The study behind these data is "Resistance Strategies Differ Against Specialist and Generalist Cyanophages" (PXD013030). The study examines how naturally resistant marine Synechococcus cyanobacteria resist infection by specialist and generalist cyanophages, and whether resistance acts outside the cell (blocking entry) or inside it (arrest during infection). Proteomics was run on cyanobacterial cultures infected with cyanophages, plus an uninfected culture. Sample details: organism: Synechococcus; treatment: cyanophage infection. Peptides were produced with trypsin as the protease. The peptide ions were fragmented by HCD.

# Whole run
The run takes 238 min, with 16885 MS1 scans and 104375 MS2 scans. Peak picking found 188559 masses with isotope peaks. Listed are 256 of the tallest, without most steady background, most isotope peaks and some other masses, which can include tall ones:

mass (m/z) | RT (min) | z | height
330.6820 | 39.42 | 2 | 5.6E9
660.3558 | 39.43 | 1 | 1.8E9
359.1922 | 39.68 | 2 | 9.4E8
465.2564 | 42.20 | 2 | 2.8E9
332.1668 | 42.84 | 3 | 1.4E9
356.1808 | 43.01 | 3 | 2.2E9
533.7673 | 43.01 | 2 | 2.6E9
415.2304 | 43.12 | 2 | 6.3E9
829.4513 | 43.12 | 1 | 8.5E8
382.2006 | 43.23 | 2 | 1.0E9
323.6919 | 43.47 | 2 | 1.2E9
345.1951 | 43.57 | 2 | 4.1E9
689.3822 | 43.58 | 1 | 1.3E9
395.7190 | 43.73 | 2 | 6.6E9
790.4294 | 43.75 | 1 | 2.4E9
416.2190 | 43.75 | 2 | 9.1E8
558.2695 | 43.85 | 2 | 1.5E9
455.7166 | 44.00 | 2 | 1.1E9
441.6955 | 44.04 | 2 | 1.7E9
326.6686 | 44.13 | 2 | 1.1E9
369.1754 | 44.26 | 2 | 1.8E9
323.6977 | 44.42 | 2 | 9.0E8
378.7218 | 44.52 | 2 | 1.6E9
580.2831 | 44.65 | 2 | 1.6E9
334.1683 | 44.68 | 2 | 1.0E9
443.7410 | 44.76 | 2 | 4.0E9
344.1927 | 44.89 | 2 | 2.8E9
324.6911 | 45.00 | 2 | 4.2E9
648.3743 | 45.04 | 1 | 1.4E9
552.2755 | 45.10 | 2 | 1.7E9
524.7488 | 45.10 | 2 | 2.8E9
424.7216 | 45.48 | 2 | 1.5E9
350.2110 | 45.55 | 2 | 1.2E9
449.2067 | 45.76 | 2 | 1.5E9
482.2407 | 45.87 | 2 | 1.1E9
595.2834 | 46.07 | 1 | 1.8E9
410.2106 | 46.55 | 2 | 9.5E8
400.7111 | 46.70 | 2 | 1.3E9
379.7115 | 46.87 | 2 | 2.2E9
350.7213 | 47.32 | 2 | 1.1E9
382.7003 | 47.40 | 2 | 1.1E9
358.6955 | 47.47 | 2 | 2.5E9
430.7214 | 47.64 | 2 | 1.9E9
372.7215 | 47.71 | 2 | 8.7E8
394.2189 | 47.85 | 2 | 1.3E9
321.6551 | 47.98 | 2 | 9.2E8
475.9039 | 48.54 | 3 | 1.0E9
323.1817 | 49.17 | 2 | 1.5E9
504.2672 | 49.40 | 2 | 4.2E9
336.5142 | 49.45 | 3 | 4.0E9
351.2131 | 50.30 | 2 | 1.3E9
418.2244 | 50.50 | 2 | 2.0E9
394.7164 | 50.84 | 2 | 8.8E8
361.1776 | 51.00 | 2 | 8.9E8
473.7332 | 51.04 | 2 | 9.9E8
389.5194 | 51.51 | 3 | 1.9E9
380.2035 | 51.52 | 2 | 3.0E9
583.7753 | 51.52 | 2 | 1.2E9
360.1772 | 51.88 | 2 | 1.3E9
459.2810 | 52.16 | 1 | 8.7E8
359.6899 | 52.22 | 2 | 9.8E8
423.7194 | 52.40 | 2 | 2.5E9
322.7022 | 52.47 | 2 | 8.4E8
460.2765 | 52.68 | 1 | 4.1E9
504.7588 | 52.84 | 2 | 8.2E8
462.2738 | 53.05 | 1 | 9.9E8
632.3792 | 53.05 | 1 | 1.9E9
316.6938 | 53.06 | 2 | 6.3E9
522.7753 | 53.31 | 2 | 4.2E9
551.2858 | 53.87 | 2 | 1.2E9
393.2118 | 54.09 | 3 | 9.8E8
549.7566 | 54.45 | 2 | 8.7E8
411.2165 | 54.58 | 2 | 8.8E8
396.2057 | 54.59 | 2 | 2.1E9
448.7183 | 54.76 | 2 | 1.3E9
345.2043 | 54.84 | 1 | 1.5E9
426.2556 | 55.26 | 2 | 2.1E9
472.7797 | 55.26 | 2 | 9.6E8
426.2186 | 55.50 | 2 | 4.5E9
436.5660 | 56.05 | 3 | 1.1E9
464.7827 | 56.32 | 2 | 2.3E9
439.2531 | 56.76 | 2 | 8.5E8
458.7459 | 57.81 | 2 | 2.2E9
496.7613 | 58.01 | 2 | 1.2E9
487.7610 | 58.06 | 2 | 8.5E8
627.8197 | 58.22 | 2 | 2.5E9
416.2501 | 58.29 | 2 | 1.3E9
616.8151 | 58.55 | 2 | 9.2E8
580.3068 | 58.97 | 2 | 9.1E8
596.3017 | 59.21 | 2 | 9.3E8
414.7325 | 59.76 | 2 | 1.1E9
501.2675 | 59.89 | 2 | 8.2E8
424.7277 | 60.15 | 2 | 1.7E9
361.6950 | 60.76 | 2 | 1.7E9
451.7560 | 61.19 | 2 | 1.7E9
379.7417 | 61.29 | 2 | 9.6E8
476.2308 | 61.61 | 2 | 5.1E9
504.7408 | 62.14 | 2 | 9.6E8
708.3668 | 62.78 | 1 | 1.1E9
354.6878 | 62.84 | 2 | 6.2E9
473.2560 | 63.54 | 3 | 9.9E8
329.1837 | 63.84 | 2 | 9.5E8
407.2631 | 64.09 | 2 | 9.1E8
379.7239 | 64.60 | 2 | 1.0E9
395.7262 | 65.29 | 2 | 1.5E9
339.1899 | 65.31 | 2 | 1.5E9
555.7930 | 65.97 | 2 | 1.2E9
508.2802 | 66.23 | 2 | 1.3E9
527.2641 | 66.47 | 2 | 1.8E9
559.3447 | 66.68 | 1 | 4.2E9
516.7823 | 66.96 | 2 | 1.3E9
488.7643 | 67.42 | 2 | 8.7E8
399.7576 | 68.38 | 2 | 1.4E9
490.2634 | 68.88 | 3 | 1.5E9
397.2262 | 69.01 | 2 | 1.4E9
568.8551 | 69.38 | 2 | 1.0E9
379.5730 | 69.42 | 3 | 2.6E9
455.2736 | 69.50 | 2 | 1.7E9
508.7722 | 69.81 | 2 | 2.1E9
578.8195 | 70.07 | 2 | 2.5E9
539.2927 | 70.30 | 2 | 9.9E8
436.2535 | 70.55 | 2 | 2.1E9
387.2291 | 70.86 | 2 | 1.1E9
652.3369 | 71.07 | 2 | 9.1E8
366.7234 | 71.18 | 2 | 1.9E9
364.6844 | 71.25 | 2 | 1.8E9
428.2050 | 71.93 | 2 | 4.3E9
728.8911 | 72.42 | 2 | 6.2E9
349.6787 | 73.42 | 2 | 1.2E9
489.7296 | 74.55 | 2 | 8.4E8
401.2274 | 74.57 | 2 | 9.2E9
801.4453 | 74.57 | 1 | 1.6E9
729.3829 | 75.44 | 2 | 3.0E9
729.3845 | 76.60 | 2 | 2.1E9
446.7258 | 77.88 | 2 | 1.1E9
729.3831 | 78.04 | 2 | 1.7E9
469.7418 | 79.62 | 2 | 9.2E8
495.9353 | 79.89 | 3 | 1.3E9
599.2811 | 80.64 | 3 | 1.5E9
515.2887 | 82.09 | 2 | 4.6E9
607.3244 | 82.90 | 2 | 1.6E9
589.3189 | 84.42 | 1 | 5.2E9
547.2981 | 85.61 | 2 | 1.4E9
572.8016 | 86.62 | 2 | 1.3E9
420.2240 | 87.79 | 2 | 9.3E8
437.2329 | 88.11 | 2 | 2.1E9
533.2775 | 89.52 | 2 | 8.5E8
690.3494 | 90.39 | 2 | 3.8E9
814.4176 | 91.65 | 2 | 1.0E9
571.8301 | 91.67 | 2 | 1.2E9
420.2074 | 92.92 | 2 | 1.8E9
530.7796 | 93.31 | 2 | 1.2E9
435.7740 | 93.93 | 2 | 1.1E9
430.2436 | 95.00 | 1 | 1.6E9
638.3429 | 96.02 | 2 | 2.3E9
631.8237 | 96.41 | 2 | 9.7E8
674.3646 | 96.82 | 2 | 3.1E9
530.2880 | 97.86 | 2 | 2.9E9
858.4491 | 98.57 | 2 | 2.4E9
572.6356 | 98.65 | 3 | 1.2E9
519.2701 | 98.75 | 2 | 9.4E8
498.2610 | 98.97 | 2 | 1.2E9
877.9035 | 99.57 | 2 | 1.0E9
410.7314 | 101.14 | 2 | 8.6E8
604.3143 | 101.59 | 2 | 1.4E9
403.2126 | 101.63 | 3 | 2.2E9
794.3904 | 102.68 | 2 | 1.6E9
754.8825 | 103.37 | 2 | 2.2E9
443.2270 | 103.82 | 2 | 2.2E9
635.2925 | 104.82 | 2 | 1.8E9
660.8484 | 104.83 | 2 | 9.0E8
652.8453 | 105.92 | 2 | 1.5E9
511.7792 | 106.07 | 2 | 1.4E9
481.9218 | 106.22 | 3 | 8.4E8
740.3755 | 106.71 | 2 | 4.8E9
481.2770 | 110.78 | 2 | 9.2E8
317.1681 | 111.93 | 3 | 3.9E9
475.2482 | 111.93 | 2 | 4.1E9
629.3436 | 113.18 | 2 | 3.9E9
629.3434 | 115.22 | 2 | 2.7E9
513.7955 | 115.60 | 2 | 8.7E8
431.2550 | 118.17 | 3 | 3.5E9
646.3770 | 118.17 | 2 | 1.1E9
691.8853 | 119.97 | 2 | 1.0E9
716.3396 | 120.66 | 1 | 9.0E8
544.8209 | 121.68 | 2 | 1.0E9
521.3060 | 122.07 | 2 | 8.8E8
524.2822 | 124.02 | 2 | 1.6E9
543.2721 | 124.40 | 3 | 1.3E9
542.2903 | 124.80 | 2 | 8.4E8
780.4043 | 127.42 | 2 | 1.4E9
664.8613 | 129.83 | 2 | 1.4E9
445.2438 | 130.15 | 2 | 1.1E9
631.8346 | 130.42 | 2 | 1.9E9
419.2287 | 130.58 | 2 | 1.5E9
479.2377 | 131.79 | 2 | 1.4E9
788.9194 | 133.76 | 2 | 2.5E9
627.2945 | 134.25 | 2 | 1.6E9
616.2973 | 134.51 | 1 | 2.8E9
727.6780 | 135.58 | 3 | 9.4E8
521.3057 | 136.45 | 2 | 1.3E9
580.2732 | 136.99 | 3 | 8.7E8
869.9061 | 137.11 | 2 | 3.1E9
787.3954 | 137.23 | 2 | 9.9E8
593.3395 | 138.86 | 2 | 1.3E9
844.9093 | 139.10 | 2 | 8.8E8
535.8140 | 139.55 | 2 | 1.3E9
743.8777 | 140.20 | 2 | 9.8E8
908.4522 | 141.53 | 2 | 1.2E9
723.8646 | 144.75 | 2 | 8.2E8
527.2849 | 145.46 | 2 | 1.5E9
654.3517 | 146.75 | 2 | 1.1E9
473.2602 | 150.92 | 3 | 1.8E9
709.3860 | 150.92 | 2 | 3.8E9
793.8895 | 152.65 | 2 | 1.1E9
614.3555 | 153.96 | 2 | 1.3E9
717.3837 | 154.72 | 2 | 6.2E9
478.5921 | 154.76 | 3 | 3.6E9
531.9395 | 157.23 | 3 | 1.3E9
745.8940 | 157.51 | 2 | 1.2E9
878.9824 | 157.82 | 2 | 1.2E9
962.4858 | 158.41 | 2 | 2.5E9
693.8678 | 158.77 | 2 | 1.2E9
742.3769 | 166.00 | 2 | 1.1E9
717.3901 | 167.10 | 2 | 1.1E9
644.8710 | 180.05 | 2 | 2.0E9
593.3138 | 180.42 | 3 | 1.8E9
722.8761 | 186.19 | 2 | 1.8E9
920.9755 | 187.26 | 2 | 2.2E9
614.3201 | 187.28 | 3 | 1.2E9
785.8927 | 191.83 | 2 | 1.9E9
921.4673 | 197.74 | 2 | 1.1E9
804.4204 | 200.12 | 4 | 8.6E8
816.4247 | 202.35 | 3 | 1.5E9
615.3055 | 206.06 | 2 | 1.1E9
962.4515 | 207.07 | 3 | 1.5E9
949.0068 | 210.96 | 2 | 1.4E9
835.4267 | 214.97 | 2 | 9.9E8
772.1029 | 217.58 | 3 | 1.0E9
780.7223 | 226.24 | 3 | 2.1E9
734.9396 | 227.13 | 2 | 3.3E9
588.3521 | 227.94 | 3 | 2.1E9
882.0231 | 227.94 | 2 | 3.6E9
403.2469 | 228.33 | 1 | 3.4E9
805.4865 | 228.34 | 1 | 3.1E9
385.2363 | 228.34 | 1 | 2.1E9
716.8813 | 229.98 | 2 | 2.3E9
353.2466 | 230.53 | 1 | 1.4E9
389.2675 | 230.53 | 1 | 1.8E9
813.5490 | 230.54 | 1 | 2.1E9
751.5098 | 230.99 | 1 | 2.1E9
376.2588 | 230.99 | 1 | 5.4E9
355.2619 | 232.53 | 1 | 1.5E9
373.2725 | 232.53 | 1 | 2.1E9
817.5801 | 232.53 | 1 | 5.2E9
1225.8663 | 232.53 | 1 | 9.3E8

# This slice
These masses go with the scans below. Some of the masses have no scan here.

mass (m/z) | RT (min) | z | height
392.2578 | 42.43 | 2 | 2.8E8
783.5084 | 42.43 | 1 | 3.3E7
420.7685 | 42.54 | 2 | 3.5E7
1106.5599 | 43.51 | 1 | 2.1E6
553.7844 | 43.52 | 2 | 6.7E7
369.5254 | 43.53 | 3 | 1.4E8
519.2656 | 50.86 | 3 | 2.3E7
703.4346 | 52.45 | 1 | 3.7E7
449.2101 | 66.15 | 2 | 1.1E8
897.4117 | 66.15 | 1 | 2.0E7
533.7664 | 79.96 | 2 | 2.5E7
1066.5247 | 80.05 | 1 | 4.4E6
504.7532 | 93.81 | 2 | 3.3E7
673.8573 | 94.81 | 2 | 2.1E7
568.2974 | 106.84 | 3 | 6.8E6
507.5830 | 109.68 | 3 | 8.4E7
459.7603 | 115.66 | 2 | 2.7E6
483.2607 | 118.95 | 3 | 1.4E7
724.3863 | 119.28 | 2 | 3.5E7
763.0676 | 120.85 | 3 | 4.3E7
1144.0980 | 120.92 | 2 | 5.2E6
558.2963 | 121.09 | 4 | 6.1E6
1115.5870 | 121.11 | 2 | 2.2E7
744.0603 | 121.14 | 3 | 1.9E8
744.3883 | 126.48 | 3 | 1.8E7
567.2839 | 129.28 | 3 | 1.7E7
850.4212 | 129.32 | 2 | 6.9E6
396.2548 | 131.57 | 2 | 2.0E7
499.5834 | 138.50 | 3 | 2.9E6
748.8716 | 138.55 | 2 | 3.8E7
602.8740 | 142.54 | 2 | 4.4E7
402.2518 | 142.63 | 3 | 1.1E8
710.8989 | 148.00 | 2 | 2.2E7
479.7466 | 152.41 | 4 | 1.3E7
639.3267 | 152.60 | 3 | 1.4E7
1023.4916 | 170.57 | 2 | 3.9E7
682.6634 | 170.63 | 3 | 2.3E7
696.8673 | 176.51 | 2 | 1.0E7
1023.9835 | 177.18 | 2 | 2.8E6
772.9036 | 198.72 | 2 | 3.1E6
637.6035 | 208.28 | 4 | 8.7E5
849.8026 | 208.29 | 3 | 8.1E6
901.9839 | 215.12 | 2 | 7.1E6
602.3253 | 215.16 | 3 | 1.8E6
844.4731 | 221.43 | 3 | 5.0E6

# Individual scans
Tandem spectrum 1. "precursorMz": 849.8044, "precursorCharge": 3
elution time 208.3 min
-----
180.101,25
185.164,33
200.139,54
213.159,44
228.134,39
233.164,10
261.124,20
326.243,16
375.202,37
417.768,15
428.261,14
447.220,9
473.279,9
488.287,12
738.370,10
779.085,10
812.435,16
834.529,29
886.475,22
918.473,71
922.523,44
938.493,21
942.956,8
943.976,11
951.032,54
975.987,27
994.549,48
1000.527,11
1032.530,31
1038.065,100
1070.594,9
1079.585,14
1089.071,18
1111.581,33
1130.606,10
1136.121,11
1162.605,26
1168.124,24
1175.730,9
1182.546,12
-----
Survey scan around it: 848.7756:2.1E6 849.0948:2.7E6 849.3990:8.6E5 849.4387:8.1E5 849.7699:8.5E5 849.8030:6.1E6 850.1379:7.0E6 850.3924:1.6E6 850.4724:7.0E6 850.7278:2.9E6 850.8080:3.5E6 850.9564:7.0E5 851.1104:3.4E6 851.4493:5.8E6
Best candidate: IVLM(+15.99)SSGPSANIADIIDVPLPRPR
Confidence in the match: 90%
Fragment ions:
185.164  a2
200.139  internal NI-CO
213.159  b2
228.134  internal NI
261.124  internal LM(+15.99)
326.243  b3
417.768  y7++
473.279  b4
779.085  y22+++
834.529  y7
922.523  y17++
951.032  y18++
994.549  y19++
1038.065  y20++
1079.585  y21-CH4SO++
1111.581  y21++
1136.121  y22-CH4SO++
1168.124  y22++
1175.730  y10

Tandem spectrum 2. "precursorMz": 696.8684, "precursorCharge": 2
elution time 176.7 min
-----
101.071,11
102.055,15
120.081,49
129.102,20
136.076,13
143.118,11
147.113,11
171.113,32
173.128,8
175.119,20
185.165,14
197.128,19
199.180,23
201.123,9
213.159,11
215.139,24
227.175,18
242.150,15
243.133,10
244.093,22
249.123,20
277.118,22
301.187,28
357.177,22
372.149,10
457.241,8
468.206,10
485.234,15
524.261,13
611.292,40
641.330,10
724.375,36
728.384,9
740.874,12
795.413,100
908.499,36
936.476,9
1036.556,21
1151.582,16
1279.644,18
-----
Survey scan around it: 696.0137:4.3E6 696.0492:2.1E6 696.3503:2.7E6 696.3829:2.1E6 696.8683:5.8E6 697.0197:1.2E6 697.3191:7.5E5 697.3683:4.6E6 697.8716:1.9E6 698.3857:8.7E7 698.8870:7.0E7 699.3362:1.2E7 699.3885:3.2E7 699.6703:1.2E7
Best candidate: IGADQIALSYWR
Confidence in the match: 99%
Fragment ions:
101.071  immonium Q
136.076  immonium Y
143.118  a2
171.113  b2
173.128  internal LS-CO
175.119  y1
201.123  internal LS
242.150  b3
244.093  internal DQ
357.177  b4
372.149  internal GADQ
457.241  a5
468.206  b5-NH3
485.234  b5
524.261  y3
611.292  y4
724.375  y5
795.413  y6
908.499  y7
1036.556  y8
1151.582  y9
1279.644  y11

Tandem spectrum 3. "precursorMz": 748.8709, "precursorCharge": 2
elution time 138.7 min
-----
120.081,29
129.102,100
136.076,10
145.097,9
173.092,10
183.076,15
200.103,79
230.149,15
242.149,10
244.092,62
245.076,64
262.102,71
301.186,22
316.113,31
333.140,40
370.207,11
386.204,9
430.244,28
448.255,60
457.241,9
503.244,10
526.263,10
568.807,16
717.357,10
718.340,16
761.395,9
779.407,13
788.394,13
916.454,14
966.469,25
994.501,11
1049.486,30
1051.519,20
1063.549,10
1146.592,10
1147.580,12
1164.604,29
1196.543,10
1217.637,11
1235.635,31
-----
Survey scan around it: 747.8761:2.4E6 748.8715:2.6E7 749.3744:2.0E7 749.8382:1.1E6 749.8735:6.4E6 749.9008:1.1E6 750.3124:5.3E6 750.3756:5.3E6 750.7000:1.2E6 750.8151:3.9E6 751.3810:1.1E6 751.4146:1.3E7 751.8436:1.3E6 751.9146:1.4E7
Best candidate: ATKFPSFSQGLAQD
Confidence in the match: 99%
Fragment ions:
120.081  immonium F
145.097  a2
173.092  b2
200.103  internal AQ
230.149  internal TK
242.149  internal GLA
244.092  y2-H2O
245.076  y2-NH3
262.102  y2
301.186  b3
316.113  y3-NH3
333.140  y3
370.207  internal QGLA
386.204  internal SQGL
430.244  b4-H2O
448.255  b4
503.244  y5
526.263  b10++
718.340  y7
761.395  b7-H2O
779.407  b7
994.501  b9
1049.486  y10
1051.519  b10
1146.592  b11-H2O
1147.580  b11-NH3
1164.604  b11
1196.543  y11
1217.637  b12-H2O
1235.635  b12

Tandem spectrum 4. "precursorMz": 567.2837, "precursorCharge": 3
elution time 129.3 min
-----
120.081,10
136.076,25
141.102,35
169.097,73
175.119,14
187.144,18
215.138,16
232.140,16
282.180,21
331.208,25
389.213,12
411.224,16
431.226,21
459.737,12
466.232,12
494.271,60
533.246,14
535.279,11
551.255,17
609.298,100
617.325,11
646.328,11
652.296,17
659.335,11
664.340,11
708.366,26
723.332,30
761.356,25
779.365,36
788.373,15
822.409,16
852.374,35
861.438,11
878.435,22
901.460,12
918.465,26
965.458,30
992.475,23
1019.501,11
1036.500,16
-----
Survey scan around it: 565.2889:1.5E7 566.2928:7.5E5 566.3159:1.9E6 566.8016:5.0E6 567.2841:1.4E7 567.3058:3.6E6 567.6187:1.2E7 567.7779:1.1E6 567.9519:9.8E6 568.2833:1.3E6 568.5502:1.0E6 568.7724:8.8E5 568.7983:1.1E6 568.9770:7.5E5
Best candidate: ENAHVLDVNVDYVGR
Confidence in the match: 99%
Fragment ions:
136.076  immonium Y
175.119  y1
232.140  y2
331.208  y3
494.271  y4
533.246  b5-H2O
551.255  b5
609.298  y5
646.328  b6-H2O
664.340  b6
708.366  y6
761.356  b7-H2O
779.365  b7
822.409  y7
878.435  b8
992.475  b9
1036.500  y9

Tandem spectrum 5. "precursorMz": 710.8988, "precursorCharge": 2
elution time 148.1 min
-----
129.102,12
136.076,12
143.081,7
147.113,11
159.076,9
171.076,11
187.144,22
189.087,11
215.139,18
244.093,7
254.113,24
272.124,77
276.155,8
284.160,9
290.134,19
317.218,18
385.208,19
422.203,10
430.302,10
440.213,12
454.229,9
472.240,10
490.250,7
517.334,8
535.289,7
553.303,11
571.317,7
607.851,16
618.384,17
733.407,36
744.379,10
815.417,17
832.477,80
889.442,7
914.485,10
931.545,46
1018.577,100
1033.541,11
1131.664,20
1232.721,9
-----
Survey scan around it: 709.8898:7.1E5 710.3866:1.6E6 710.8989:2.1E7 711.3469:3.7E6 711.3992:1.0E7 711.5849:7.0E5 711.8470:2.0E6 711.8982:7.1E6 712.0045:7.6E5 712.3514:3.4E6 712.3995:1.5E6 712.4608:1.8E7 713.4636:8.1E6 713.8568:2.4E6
Best candidate: STTLSVVDTSIGIK
Confidence in the match: 99%
Fragment ions:
129.102  y1-H2O
147.113  y1
171.076  b2-H2O
187.144  internal TL-CO
189.087  b2
215.139  internal TL
272.124  b3-H2O
290.134  b3
317.218  y3
385.208  b4-H2O
430.302  y4
472.240  b5-H2O
490.250  b5
517.334  y5
607.851  y12-H2O++
618.384  y6
733.407  y7
832.477  y8
931.545  y9
1018.577  y10
1131.664  y11

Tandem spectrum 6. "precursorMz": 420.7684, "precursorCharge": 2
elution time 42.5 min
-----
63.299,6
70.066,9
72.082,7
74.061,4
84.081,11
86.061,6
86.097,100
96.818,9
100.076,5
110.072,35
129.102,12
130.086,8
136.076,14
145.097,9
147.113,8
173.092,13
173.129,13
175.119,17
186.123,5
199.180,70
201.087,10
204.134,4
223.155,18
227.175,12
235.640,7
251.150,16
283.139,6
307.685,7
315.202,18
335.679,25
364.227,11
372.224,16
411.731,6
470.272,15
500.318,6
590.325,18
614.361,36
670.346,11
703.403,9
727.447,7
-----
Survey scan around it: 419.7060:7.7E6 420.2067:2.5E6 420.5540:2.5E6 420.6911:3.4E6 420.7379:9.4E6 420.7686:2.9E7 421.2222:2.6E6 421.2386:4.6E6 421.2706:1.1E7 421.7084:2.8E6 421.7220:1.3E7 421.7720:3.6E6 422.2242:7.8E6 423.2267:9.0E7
Best candidate: LINK(+57.02)PAK
Confidence in the match: 70%
Other candidates: other 30%
Fragment ions:
70.066  immonium P
84.081  immonium K-NH3
86.097  immonium L/I
129.102  y1-H2O
130.086  y1-NH3
147.113  y1
199.180  a2
227.175  b2
307.685  y5++
315.202  y3
364.227  y6++
500.318  y4
614.361  y5
727.447  y6

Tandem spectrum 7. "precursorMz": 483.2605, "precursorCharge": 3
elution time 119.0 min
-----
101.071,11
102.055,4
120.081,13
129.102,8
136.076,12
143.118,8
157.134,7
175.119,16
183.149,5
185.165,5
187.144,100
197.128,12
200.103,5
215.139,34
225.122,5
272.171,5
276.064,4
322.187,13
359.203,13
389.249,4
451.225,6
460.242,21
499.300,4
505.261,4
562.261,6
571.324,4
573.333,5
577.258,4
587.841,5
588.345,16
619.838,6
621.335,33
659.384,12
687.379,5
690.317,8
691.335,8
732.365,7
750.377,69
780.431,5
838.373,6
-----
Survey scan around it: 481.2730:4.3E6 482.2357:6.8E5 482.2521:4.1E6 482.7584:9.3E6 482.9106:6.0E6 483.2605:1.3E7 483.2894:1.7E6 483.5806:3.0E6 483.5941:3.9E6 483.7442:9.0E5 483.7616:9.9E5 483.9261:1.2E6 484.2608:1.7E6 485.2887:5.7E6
Best candidate: YQQAAQVAQALTR
Confidence in the match: 99%
Fragment ions:
101.071  immonium Q
136.076  immonium Y
175.119  y1
389.249  y3
562.261  b5
571.324  y5-NH3
588.345  y5
659.384  y6
690.317  b6

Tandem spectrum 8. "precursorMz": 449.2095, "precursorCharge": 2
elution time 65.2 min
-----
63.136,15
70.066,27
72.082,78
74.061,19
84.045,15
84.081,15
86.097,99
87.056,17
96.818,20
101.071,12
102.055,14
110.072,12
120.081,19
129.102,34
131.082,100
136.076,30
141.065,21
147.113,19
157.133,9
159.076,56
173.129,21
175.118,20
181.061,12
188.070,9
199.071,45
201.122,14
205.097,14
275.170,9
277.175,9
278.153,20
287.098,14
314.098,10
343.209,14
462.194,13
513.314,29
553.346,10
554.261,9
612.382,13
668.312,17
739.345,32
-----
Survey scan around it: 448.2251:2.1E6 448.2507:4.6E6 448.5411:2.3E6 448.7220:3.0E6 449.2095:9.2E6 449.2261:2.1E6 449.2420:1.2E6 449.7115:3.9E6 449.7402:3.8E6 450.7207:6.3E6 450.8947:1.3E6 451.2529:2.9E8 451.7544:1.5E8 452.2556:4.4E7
Best candidate: SAANFEMK
Confidence in the match: 99%
Fragment ions:
84.045  immonium E-H2O
84.081  immonium K-NH3
87.056  immonium N
102.055  immonium E
120.081  immonium F
129.102  y1-H2O
131.082  a2
141.065  b2-H2O
147.113  y1
159.076  b2
278.153  y2
554.261  y4
668.312  y5
739.345  y6

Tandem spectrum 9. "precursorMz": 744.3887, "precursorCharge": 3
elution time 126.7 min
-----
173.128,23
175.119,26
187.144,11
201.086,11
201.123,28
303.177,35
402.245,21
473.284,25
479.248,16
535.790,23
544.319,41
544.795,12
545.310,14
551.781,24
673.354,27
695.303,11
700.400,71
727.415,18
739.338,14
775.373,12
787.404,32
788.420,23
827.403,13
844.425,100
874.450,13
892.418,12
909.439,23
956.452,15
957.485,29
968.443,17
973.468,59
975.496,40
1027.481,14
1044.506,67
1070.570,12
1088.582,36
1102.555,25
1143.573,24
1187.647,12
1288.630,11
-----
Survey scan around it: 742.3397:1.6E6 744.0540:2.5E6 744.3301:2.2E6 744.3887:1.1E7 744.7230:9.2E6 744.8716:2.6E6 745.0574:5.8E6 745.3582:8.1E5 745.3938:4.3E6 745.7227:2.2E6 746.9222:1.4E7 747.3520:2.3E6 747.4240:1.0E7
Best candidate: VTIN(+0.98)KDTTTIVAEGNEAAVGAR
Confidence in the match: 90%
Fragment ions:
173.128  a2
175.119  y1
201.086  internal AE
201.123  b2
303.177  y3
402.245  y4
473.284  y5
479.248  b9-H2O++
535.790  b10-H2O++
544.319  y6
544.795  b10++
787.404  y8
827.403  y9-NH3
844.425  y9
874.450  b8
957.485  b9-H2O
973.468  y10
975.496  b9
1027.481  y11-NH3
1044.506  y11
1070.570  b10-H2O
1088.582  b10
1143.573  y12
1187.647  b11

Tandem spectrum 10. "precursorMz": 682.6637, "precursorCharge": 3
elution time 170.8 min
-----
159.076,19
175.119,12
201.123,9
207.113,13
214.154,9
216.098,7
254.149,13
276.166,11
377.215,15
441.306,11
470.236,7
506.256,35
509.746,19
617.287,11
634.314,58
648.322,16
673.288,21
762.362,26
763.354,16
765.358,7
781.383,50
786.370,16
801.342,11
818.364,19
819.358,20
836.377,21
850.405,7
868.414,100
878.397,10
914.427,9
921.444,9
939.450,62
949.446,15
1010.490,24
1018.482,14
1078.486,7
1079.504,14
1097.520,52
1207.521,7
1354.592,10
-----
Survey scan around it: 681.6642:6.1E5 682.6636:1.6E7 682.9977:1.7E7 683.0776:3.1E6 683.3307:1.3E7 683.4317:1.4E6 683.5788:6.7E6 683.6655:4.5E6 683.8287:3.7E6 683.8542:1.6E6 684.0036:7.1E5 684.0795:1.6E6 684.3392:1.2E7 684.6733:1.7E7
Best candidate: ASLNTDSFISAASFQETTR
Confidence in the match: 99%
Fragment ions:
159.076  b2
175.119  y1
201.123  internal SL
216.098  internal NT
254.149  b3-H2O
276.166  y2
377.215  y3
506.256  y4
617.287  y5-NH3
634.314  y5
781.383  y6
818.364  b8-H2O
819.358  b8-NH3
836.377  b8
850.405  y7-H2O
868.414  y7
921.444  y8-H2O
939.450  y8
1010.490  y9
1018.482  b10-H2O
1079.504  y10-H2O
1097.520  y10

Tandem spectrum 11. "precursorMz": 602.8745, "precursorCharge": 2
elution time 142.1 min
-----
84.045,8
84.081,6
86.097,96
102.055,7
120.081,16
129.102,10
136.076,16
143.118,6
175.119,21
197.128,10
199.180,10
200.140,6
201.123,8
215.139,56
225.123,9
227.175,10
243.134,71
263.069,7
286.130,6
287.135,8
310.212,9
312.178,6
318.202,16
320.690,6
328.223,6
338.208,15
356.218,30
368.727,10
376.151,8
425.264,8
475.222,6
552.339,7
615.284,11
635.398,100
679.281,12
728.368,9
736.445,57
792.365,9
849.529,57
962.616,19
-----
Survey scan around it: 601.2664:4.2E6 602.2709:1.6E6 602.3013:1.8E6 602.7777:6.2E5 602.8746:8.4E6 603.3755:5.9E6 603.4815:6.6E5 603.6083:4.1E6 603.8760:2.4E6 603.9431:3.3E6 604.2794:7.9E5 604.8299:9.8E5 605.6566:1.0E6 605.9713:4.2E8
Best candidate: ELILTPIIHR
Confidence in the match: 99%
Fragment ions:
84.045  immonium E-H2O
86.097  immonium L/I
102.055  a1
175.119  y1
199.180  internal LI-CO
215.139  a2
225.123  b2-H2O
227.175  internal LI
243.134  b2
312.178  y2
318.202  y5++
328.223  a3
338.208  b3-H2O
356.218  b3
368.727  y6++
425.264  y3
552.339  b5-H2O
635.398  y5
736.445  y6
849.529  y7
962.616  y8

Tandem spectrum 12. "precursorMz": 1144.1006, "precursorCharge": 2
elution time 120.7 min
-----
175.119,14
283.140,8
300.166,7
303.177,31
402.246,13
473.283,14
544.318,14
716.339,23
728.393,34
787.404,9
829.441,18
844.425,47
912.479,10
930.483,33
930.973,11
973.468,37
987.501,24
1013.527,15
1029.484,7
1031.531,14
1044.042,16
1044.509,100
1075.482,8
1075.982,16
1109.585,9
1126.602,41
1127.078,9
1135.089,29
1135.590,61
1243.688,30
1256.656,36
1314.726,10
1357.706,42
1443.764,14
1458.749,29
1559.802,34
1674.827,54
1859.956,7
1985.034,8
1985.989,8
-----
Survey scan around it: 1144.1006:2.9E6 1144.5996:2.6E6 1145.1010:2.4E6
Relative to scan 9, this peptide measures about 56.04 Da heavier. Shared peaks include that scan's y3, y4, y5, y6, y8, y9, y10 and y11. Shifted by that mass: scan 9's b8 to 930.483, b9 to 1031.531, b11 to 1243.688.
Best candidate: VTINK(+57.02)DTTTIVAEGNEAAVGAR
Confidence in the match: 85%
Other candidates: other 15%
Fragment ions:
175.119  y1
300.166  internal NK(+57.02)
303.177  y3
402.246  y4
473.283  y5
544.318  y6
728.393  b6
787.404  y8
829.441  b7
844.425  y9
912.479  b8-H2O
930.483  b8
973.468  y10
987.501  y19++
1013.527  b9-H2O
1031.531  b9
1044.042  y20++
1044.509  y11
1126.602  b10-H2O
1135.089  p-H2O++
1135.590  p-NH3++
1243.688  b11
1256.656  y13
1314.726  b12
1357.706  y14
1443.764  b13
1458.749  y15
1559.802  y16
1674.827  y17
1859.956  y18

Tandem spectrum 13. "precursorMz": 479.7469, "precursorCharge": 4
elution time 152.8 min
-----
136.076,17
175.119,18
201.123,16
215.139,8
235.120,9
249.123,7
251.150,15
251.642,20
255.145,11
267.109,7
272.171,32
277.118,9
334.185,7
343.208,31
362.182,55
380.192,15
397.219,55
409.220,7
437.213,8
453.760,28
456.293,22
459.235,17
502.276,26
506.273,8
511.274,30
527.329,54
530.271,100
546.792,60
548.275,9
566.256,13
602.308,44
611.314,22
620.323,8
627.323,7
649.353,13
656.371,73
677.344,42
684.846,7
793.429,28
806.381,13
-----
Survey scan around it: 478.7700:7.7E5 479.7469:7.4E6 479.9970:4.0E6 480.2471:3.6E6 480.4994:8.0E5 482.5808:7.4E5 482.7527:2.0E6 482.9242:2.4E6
Best candidate: EIHPAFEADLHEALAPR
Confidence in the match: 99%
Fragment ions:
175.119  y1
215.139  a2
235.120  internal HP
249.123  internal FE-CO
251.150  internal IH
255.145  y2-NH3
267.109  internal HE
272.171  y2
277.118  internal FE
343.208  y3
362.182  b3-H2O
380.192  b3
397.219  y7++
437.213  internal ADLH
453.760  y8++
456.293  y4
459.235  b4-H2O
511.274  y9++
527.329  y5
530.271  b5-H2O
546.792  y10++
602.308  y11-H2O++
611.314  y11++
656.371  y6
677.344  b6-H2O
684.846  y12++
793.429  y7
806.381  b7-H2O

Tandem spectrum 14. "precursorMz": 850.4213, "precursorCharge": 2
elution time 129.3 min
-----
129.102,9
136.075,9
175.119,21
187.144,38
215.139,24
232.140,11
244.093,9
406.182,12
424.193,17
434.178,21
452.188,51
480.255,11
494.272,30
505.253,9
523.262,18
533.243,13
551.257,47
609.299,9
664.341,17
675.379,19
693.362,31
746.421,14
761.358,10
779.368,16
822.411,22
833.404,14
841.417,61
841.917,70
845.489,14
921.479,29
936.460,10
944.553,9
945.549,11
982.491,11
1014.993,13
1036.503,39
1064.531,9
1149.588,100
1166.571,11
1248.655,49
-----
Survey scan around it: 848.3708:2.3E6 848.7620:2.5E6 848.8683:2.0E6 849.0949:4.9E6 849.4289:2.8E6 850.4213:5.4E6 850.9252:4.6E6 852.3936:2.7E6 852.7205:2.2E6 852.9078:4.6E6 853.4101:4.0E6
The same neutral mass as scan 4, at another charge and at about the same time. Shared peaks include that scan's b6, b7, y1, y2, y4, y5, y7 and y9.
Best candidate: ENAHVLDVNVDYVGR
Confidence in the match: 99%
Fragment ions:
136.075  immonium Y
175.119  y1
232.140  y2
244.093  b2
424.193  a4
434.178  b4-H2O
452.188  b4
494.272  y4
523.262  a5
533.243  b5-H2O
551.257  b5
609.299  y5
664.341  b6
693.362  y12++
761.358  b7-H2O
779.368  b7
822.411  y7
841.417  p-H2O++
841.917  p-NH3++
921.479  y8
1036.503  y9
1149.588  y10
1248.655  y11

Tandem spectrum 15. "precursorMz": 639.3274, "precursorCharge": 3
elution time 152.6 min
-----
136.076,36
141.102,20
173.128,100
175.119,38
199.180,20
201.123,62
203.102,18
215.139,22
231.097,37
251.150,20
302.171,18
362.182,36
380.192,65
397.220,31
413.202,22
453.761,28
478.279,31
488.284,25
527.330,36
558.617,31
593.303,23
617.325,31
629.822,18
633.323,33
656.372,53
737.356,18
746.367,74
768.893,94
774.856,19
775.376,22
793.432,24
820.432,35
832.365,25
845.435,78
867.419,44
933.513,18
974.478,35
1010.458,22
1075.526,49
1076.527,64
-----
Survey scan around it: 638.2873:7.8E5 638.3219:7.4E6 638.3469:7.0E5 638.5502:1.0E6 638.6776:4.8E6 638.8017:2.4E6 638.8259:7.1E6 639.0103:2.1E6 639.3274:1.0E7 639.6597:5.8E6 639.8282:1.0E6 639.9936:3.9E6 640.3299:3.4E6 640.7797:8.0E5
The same neutral mass as scan 13, in a different charge state and at about the same time. Shared peaks include scan 13's b3, y1, y5, y6, y7, y7++ and y8++.
Best candidate: EIHPAFEADLHEALAPR
Confidence in the match: 90%
Fragment ions:
175.119  y1
215.139  a2
362.182  b3-H2O
380.192  b3
397.220  y7++
453.761  y8++
527.330  y5
558.617  y15+++
633.323  p-H2O+++
656.372  y6
768.893  y14++
793.432  y7
1010.458  b9

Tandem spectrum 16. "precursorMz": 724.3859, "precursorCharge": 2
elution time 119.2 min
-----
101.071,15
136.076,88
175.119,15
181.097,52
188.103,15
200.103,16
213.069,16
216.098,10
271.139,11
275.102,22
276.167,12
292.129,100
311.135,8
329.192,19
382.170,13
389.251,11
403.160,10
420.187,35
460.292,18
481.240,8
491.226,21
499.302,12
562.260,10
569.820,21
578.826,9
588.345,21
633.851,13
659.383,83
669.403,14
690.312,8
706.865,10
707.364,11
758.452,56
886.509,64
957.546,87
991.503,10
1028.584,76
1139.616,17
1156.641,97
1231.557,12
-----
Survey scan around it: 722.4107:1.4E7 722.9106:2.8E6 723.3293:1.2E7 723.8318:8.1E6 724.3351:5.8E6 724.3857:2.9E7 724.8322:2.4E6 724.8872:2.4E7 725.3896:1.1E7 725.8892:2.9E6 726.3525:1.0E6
Same neutral mass as scan 7, at another charge and at about the same time. Shared peaks include scan 7's b5, y1, y3, y5 and y6.
Best candidate: YQQAAQVAQALTR
Confidence in the match: 99%
Fragment ions:
101.071  immonium Q
136.076  immonium Y
175.119  y1
200.103  internal QA
271.139  internal QAA
275.102  b2-NH3
276.167  y2
292.129  b2
389.251  y3
403.160  b3-NH3
420.187  b3
491.226  b4
562.260  b5
569.820  y11-H2O++
578.826  y11++
588.345  y5
633.851  y12-H2O++
659.383  y6
758.452  y7
886.509  y8
957.546  y9
1028.584  y10
1139.616  y11-NH3
1156.641  y11

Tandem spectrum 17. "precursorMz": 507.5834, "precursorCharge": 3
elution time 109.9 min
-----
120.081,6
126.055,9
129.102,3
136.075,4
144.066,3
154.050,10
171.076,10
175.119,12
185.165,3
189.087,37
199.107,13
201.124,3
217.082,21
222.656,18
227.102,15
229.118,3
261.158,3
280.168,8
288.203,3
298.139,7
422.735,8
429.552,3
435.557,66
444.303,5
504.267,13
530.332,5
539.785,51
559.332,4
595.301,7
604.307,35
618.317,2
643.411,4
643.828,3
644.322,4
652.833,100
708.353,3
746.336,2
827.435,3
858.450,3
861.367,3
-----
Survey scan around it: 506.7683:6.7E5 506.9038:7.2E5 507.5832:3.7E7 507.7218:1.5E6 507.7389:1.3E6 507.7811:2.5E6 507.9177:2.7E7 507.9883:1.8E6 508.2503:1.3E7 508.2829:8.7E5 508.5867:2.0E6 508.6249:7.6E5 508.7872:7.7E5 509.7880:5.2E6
Best candidate: SEPEAYGIDDLRR
Confidence in the match: 99%
Fragment ions:
136.075  immonium Y
175.119  y1
189.087  a2
199.107  internal EP-CO
201.124  internal ID-CO
217.082  b2
222.656  y3++
227.102  internal EP
229.118  internal ID
280.168  y4++
298.139  internal PEA
422.735  y7++
435.557  y11+++
444.303  y3
504.267  y8++
539.785  y9++
559.332  y4
595.301  y10-H2O++
604.307  y10++
643.828  y11-H2O++
644.322  y11-NH3++
652.833  y11++
708.353  y12-H2O++
827.435  y7-NH3

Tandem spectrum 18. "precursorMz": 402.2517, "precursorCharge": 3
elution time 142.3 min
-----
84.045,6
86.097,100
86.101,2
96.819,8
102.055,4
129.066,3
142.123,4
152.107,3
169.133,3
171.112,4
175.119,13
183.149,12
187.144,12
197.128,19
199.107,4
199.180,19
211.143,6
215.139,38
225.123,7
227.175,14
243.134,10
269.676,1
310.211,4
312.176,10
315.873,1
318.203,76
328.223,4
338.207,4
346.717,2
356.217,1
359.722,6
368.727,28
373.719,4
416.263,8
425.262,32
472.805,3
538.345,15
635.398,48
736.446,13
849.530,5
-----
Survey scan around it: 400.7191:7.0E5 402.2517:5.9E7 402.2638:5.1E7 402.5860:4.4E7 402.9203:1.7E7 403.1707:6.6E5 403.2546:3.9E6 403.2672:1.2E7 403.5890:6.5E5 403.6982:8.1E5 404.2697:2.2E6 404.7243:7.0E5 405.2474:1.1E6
The same neutral mass as scan 11, in a different charge state and at about the same time. Shared peaks include that scan's y1, y2, y3, y5, y5++, y6, y6++ and y7.
Best candidate: ELILTPIIHR
Confidence in the match: 99%
Fragment ions:
84.045  immonium E-H2O
86.097  immonium L/I
102.055  a1
171.112  internal TP-CO
175.119  y1
183.149  internal PI-CO
199.107  internal TP
199.180  internal LI-CO
211.143  internal PI
215.139  a2
225.123  b2-H2O
227.175  internal LI
243.134  b2
269.676  y4++
312.176  y2
318.203  y5++
328.223  a3
338.207  b3-H2O
356.217  b3
359.722  y6-H2O++
368.727  y6++
416.263  y7-H2O++
425.262  y3
472.805  y8-H2O++
538.345  y4
635.398  y5
736.446  y6
849.530  y7

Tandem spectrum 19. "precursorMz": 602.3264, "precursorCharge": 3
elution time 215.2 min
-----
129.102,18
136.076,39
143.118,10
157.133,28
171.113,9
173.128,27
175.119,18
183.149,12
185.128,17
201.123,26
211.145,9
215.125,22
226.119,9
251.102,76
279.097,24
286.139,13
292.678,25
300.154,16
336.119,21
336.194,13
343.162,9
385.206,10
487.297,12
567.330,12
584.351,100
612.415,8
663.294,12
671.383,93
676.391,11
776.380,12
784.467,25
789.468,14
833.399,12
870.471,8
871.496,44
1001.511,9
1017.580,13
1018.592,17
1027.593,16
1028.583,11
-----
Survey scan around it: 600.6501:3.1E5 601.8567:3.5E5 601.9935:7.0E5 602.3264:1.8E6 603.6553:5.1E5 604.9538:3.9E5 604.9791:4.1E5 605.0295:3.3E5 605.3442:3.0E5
Best candidate: DYGLDVLGVSISPAQIR at M+2
Confidence in the match: 99%
Fragment ions:
136.076  immonium Y
143.118  internal GL-CO
171.113  internal GL
173.128  internal SI-CO
175.119  y1
201.123  internal SI
251.102  a2
279.097  b2
286.139  internal GLD
292.678  y5++
336.119  b3
336.194  y6++
385.206  internal GLDV
487.297  y4
567.330  y5-NH3
584.351  y5
663.294  b6
671.383  y6
776.380  b7
784.467  y7
833.399  b8
871.496  y8
1027.593  y10

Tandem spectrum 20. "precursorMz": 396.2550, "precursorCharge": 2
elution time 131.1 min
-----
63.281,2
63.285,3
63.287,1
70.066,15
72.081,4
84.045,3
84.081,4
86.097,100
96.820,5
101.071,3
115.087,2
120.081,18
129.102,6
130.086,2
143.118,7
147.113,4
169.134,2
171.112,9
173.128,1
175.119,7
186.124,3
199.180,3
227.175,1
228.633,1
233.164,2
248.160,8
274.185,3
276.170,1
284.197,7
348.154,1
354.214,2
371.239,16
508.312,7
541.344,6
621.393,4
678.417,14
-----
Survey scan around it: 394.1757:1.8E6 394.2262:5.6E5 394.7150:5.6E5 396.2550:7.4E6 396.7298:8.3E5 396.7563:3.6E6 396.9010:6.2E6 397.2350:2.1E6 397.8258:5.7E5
Best candidate: LGLIFTK
Confidence in the match: 98%
Fragment ions:
84.081  immonium K-NH3
86.097  immonium L/I
120.081  immonium F
129.102  y1-H2O
130.086  y1-NH3
143.118  a2
147.113  y1
171.112  b2
199.180  internal LI-CO
227.175  internal LI
248.160  y2
284.197  b3
508.312  y4
621.393  y5
678.417  y6

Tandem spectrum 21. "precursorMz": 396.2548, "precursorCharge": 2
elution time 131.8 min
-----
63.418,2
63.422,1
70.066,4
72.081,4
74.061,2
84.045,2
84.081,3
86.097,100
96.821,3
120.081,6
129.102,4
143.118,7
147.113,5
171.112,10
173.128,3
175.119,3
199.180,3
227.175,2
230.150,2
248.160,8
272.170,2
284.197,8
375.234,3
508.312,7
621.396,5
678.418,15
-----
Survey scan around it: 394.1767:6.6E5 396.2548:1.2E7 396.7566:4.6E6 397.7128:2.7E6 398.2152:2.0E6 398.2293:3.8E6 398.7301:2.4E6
Same precursor as scan 20. Shared peaks include scan 20's b2, b3, y1, y2, y4, y5 and y6.
Best candidate: LGLIFTK
Confidence in the match: 98%
Fragment ions:
74.061  immonium T
84.081  immonium K-NH3
86.097  immonium L/I
120.081  immonium F
129.102  y1-H2O
143.118  a2
147.113  y1
171.112  b2
199.180  internal LI-CO
227.175  internal LI
230.150  y2-H2O
248.160  y2
284.197  b3
508.312  y4
621.396  y5
678.418  y6

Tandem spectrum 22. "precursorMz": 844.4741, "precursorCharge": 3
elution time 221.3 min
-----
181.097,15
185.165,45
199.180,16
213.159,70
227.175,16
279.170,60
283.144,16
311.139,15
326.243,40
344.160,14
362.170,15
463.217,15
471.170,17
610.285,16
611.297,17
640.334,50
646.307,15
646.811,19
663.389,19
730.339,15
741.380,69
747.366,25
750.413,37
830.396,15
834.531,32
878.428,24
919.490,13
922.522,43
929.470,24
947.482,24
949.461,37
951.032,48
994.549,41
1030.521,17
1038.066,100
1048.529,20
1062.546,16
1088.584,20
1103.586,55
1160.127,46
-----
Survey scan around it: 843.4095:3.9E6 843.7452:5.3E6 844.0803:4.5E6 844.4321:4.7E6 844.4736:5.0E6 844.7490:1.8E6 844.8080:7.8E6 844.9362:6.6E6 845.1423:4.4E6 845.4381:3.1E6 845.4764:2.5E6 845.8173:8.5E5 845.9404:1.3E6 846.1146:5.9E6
Relative to scan 1, this peptide measures about 15.99 Da lighter. Shared peaks include scan 1's b2, b3, y7, y17++, y18++, y19++ and y20++. Moved by the same mass, divided by the ion's charge: scan 1's y21++ to 1103.586, y22++ to 1160.127.
Best candidate: IVLMSSGPSANIADIIDVPLPRPR
Confidence in the match: 90%
Fragment ions:
185.165  a2
199.180  internal II-CO
213.159  b2
227.175  internal II
326.243  b3
834.531  y7
922.522  y17++
951.032  y18++
994.549  y19++
1038.066  y20++
1103.586  y21++
1160.127  y22++

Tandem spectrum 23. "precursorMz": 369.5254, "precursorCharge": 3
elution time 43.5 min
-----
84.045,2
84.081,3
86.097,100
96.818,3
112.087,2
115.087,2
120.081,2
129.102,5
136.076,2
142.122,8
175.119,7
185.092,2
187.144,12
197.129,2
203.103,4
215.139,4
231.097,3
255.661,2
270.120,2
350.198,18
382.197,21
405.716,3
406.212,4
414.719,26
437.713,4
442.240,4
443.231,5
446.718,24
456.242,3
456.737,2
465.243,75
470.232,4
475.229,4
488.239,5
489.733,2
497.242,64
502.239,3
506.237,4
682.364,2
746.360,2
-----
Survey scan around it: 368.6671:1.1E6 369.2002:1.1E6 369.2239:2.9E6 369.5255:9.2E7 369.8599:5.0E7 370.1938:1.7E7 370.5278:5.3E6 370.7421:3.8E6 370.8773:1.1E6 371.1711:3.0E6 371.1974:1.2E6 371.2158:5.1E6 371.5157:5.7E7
Best candidate: ITETRPM(+15.99)SR
Confidence in the match: 99%
Fragment ions:
84.045  immonium E-H2O
86.097  immonium L/I
112.087  immonium R-NH3
175.119  y1
187.144  a2
197.129  b2-H2O
203.103  internal TE-CO
215.139  b2
231.097  internal TE
350.198  y6-CH4SO++
382.197  y6++
414.719  y7-CH4SO++
437.713  y7-H2O++
442.240  y4-CH4SO
446.718  y7++
465.243  y8-CH4SO++
488.239  y8-H2O++
497.242  y8++
506.237  y4
746.360  y6-NH3

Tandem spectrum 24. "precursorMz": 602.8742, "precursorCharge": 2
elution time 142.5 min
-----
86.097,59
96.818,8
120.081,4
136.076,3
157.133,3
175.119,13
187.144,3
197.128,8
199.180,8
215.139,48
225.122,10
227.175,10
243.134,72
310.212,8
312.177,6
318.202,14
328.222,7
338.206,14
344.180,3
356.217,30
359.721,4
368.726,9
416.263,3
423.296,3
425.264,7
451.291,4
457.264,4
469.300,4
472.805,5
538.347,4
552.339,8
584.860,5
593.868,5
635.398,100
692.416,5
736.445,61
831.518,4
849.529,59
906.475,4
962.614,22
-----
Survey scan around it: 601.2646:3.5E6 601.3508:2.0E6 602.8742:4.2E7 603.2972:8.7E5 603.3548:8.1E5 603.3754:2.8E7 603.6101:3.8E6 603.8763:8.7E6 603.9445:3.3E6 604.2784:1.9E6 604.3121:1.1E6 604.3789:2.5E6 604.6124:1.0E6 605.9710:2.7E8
The same neutral mass as scan 18, at another charge and at about the same time. Recurring here: scan 18's y2, y3, y4, y5, y5++, y6, y6++ and y7.
Best candidate: ELILTPIIHR
Confidence in the match: 99%
Fragment ions:
86.097  immonium L/I
175.119  y1
199.180  internal LI-CO
215.139  a2
225.122  b2-H2O
227.175  internal LI
243.134  b2
312.177  y2
318.202  y5++
328.222  a3
338.206  b3-H2O
356.217  b3
359.721  y6-H2O++
368.726  y6++
416.263  y7-H2O++
425.264  y3
451.291  b4-H2O
469.300  b4
472.805  y8-H2O++
538.347  y4
552.339  b5-H2O
593.868  p-H2O++
635.398  y5
736.445  y6
831.518  y7-H2O
849.529  y7
962.614  y8

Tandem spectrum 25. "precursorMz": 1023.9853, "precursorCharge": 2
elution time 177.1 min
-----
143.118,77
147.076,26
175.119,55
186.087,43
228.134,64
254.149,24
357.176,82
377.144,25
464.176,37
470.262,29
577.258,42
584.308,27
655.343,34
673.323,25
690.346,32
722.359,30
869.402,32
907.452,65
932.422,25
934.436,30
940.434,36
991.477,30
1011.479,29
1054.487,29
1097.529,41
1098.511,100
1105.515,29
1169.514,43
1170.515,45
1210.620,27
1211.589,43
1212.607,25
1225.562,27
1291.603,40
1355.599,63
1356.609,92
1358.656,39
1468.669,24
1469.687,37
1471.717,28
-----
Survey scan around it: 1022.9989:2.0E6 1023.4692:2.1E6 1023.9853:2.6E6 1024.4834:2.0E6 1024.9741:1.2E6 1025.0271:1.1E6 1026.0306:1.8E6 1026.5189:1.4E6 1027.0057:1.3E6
Against scan 10, the neutral mass is about 0.99 Da heavier. Recurring here: scan 10's y1. Moved by the same mass: scan 10's y7 to 869.402, y8 to 940.434, y9 to 1011.479, y10 to 1098.511.
Best candidate: ASLNTDSFISAASFQ(+0.98)ETTR
Confidence in the match: 80%
Other candidates: other 20%
Fragment ions:
175.119  y1
254.149  b3-H2O
869.402  y7
932.422  b9-NH3
940.434  y8
1011.479  y9
1098.511  y10
1211.589  y11
1358.656  y12

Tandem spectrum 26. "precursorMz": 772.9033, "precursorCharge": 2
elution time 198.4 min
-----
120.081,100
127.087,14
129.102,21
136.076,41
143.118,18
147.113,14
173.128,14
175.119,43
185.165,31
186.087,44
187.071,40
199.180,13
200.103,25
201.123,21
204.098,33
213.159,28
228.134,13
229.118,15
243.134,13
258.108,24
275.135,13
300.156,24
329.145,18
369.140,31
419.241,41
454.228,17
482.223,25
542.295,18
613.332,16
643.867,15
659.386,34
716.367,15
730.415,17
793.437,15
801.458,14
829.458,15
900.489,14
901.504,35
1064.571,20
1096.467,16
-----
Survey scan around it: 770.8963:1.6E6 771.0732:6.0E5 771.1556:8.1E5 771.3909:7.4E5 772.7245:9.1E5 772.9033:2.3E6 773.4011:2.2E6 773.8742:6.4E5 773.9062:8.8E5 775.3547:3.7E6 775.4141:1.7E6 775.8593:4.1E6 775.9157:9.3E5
Best candidate: LVMDGSLIALDAAAQG
Confidence in the match: 90%
Fragment ions:
185.165  a2
186.087  y2-H2O
187.071  y2-NH3
204.098  y2
213.159  b2
258.108  y3-NH3
275.135  y3
300.156  internal ALD
329.145  y4-NH3
716.367  b7
801.458  a8
829.458  b8
900.489  b9

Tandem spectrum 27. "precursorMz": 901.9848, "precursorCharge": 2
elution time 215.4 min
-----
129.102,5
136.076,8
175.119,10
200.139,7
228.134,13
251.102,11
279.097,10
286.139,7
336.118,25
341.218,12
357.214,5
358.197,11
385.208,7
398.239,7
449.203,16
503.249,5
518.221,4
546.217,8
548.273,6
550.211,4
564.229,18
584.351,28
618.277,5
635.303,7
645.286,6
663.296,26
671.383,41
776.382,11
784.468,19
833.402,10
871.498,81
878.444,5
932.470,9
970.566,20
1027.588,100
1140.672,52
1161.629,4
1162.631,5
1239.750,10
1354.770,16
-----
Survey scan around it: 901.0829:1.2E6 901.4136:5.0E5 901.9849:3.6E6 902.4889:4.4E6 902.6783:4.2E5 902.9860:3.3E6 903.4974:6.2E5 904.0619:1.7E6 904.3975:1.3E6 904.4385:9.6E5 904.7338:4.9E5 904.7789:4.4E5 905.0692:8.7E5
Best candidate: DYGLDVLGVSISPAQIR
Confidence in the match: 99%
Fragment ions:
136.076  immonium Y
175.119  y1
251.102  a2
279.097  b2
286.139  internal GLD
336.118  b3
357.214  internal LGVS
385.208  internal GLDV
449.203  b4
546.217  b5-H2O
564.229  b5
584.351  y5
635.303  a6
645.286  b6-H2O
663.296  b6
671.383  y6
776.382  b7
784.468  y7
833.402  b8
871.498  y8
932.470  b9
970.566  y9
1027.588  y10
1140.672  y11
1239.750  y12
1354.770  y13

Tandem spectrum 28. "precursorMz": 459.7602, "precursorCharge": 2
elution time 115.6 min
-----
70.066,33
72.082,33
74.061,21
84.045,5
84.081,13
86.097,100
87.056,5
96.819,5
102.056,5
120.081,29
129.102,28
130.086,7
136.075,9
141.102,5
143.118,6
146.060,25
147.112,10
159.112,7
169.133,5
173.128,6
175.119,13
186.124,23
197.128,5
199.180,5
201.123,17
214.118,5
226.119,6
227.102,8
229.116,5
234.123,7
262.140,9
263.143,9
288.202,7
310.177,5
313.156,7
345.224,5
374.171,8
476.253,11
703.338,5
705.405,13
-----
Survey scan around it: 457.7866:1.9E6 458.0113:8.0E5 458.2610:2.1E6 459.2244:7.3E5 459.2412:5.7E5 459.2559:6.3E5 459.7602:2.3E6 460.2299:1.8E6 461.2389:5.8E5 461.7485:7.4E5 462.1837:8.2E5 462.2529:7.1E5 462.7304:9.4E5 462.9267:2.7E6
Best candidate: (+57.02)-GVNFVGLR
Confidence in the match: 50%
Other candidates: other 50%
Fragment ions:
72.082  immonium V
86.097  immonium L/I
87.056  a1
120.081  immonium F
175.119  y1
186.124  a2
214.118  b2
288.202  y2
345.224  y3
705.405  y6

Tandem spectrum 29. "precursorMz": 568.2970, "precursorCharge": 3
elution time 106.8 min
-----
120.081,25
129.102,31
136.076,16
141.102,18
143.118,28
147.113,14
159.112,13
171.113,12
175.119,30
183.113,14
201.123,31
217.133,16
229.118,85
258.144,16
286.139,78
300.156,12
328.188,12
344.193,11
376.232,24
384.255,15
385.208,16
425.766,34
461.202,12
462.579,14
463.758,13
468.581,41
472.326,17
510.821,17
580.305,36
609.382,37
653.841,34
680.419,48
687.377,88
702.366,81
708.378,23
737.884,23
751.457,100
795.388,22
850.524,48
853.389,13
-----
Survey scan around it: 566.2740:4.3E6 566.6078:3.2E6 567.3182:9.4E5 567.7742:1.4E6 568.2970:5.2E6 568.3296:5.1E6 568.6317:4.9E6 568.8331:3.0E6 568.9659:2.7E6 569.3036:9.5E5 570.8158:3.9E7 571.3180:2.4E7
Best candidate: LDAPFTDQKPGTSGLR
Confidence in the match: 90%
Fragment ions:
120.081  immonium F
143.118  internal GL-CO
171.113  internal GL
175.119  y1
201.123  a2
229.118  b2
258.144  internal SGL
300.156  b3
344.193  y7++
461.202  internal PFTD
463.758  y9-NH3++
468.581  y13+++
580.305  y11++
653.841  y12++
687.377  y7
702.366  y13++
737.884  y14++

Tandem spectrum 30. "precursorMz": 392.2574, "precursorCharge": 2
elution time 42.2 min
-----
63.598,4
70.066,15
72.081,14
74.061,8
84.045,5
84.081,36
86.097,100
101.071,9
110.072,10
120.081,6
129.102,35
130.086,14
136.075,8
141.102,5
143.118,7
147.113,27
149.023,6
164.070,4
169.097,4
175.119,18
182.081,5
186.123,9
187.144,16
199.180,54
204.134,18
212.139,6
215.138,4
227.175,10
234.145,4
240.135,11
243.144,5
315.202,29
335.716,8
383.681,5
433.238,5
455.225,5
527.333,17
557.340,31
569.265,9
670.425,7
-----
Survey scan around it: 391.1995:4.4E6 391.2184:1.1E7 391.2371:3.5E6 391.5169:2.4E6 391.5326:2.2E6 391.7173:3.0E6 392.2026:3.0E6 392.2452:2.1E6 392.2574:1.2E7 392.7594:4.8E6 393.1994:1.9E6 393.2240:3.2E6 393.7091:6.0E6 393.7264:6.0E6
Best candidate: LINKPAK
Confidence in the match: 95%
Fragment ions:
70.066  immonium P
84.081  immonium K-NH3
86.097  immonium L/I
129.102  y1-H2O
130.086  y1-NH3
141.102  internal PA-CO
147.113  y1
169.097  internal PA
199.180  a2
227.175  b2
243.144  internal NK
315.202  y3
335.716  y6++
557.340  y5
670.425  y6

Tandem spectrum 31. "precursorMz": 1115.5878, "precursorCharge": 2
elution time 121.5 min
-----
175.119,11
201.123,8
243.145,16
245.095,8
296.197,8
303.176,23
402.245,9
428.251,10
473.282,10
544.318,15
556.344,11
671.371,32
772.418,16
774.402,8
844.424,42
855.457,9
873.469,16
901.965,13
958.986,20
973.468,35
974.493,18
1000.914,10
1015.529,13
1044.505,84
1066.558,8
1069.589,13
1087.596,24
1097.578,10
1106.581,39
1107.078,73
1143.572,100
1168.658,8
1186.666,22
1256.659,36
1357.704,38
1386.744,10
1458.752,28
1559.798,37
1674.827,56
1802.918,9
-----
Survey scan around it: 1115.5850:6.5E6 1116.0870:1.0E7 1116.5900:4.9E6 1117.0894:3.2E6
Relative to scan 12, the neutral mass is about 57.03 Da lighter. Shared peaks include scan 12's y9, y10, y11, y13, y14, y15, y16 and y17. Moved by the same mass: scan 12's b6 to 671.371, b7 to 772.418, b8 to 873.469, b11 to 1186.666, b13 to 1386.744.
Best candidate: VTINKDTTTIVAEGNEAAVGAR
Confidence in the match: 99%
Fragment ions:
175.119  y1
201.123  b2
243.145  internal NK
296.197  b3-H2O
303.176  y3
402.245  y4
428.251  b4
473.282  y5
544.318  y6
556.344  b5
671.371  b6
772.418  b7
844.424  y9
855.457  b8-H2O
873.469  b8
901.965  y18++
958.986  y19++
973.468  y10
1015.529  y20++
1044.505  y11
1069.589  b10-H2O
1087.596  b10
1106.581  p-H2O++
1107.078  p-NH3++
1143.572  y12
1168.658  b11-H2O
1186.666  b11
1256.659  y13
1357.704  y14
1386.744  b13
1458.752  y15
1559.798  y16
1674.827  y17
1802.918  y18

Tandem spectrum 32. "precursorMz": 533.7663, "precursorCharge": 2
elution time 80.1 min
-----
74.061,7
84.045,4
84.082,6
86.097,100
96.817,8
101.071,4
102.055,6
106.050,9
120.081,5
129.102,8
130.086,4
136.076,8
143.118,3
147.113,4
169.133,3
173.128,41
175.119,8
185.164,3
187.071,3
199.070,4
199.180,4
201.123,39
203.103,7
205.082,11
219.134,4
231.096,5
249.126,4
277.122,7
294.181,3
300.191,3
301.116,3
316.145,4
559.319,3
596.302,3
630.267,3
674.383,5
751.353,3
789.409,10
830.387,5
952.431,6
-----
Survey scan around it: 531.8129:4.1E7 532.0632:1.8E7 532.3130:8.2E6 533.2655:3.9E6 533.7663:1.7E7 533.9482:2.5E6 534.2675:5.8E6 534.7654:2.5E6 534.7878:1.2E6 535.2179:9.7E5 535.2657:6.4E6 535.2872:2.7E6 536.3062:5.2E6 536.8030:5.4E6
Best candidate: TVVSSSAESLS
Confidence in the match: 90%
Fragment ions:
74.061  a1
84.045  immonium E-H2O
86.097  immonium L/I
102.055  immonium E
106.050  y1
173.128  a2
201.123  b2
219.134  y2
300.191  b3
830.387  b9-H2O

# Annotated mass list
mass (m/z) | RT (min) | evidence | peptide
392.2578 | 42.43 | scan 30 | LINKPAK
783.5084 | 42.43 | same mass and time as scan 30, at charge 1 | LINKPAK
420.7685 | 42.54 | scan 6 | LINK(+57.02)PAK (uncertain)
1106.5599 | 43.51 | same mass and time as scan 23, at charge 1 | ITETRPM(+15.99)SR
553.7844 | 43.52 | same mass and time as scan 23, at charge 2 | ITETRPM(+15.99)SR
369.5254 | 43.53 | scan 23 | ITETRPM(+15.99)SR
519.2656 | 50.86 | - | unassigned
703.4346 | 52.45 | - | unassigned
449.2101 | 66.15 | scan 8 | SAANFEMK
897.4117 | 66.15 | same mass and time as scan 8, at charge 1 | SAANFEMK
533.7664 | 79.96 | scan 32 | TVVSSSAESLS
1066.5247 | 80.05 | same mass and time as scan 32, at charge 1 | TVVSSSAESLS
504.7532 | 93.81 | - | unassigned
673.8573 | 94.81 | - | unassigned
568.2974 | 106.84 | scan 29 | LDAPFTDQKPGTSGLR
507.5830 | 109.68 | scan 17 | SEPEAYGIDDLRR
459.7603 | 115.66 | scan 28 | (+57.02)-GVNFVGLR (uncertain)
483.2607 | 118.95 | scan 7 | YQQAAQVAQALTR
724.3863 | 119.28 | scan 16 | YQQAAQVAQALTR
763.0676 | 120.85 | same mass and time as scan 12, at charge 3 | VTINK(+57.02)DTTTIVAEGNEAAVGAR
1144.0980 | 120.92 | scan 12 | VTINK(+57.02)DTTTIVAEGNEAAVGAR
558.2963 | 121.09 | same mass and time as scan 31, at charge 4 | VTINKDTTTIVAEGNEAAVGAR
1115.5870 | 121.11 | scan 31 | VTINKDTTTIVAEGNEAAVGAR
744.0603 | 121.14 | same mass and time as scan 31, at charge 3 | VTINKDTTTIVAEGNEAAVGAR
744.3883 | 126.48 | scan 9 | VTIN(+0.98)KDTTTIVAEGNEAAVGAR
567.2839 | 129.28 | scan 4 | ENAHVLDVNVDYVGR
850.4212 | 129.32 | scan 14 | ENAHVLDVNVDYVGR
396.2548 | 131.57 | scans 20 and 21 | LGLIFTK
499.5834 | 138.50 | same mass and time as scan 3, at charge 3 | ATKFPSFSQGLAQD
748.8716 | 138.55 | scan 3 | ATKFPSFSQGLAQD
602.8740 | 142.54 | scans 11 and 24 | ELILTPIIHR
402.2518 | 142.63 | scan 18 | ELILTPIIHR
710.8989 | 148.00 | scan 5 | STTLSVVDTSIGIK
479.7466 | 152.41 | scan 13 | EIHPAFEADLHEALAPR
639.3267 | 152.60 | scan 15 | EIHPAFEADLHEALAPR
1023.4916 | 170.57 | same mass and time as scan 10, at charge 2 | ASLNTDSFISAASFQETTR
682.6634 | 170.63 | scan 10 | ASLNTDSFISAASFQETTR
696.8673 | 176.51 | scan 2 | IGADQIALSYWR
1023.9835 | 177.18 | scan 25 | ASLNTDSFISAASFQ(+0.98)ETTR (uncertain)
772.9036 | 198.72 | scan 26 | LVMDGSLIALDAAAQG
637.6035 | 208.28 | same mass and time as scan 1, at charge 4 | IVLM(+15.99)SSGPSANIADIIDVPLPRPR
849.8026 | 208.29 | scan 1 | IVLM(+15.99)SSGPSANIADIIDVPLPRPR
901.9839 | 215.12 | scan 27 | DYGLDVLGVSISPAQIR
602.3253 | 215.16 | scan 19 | DYGLDVLGVSISPAQIR at M+2
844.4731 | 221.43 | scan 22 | IVLMSSGPSANIADIIDVPLPRPR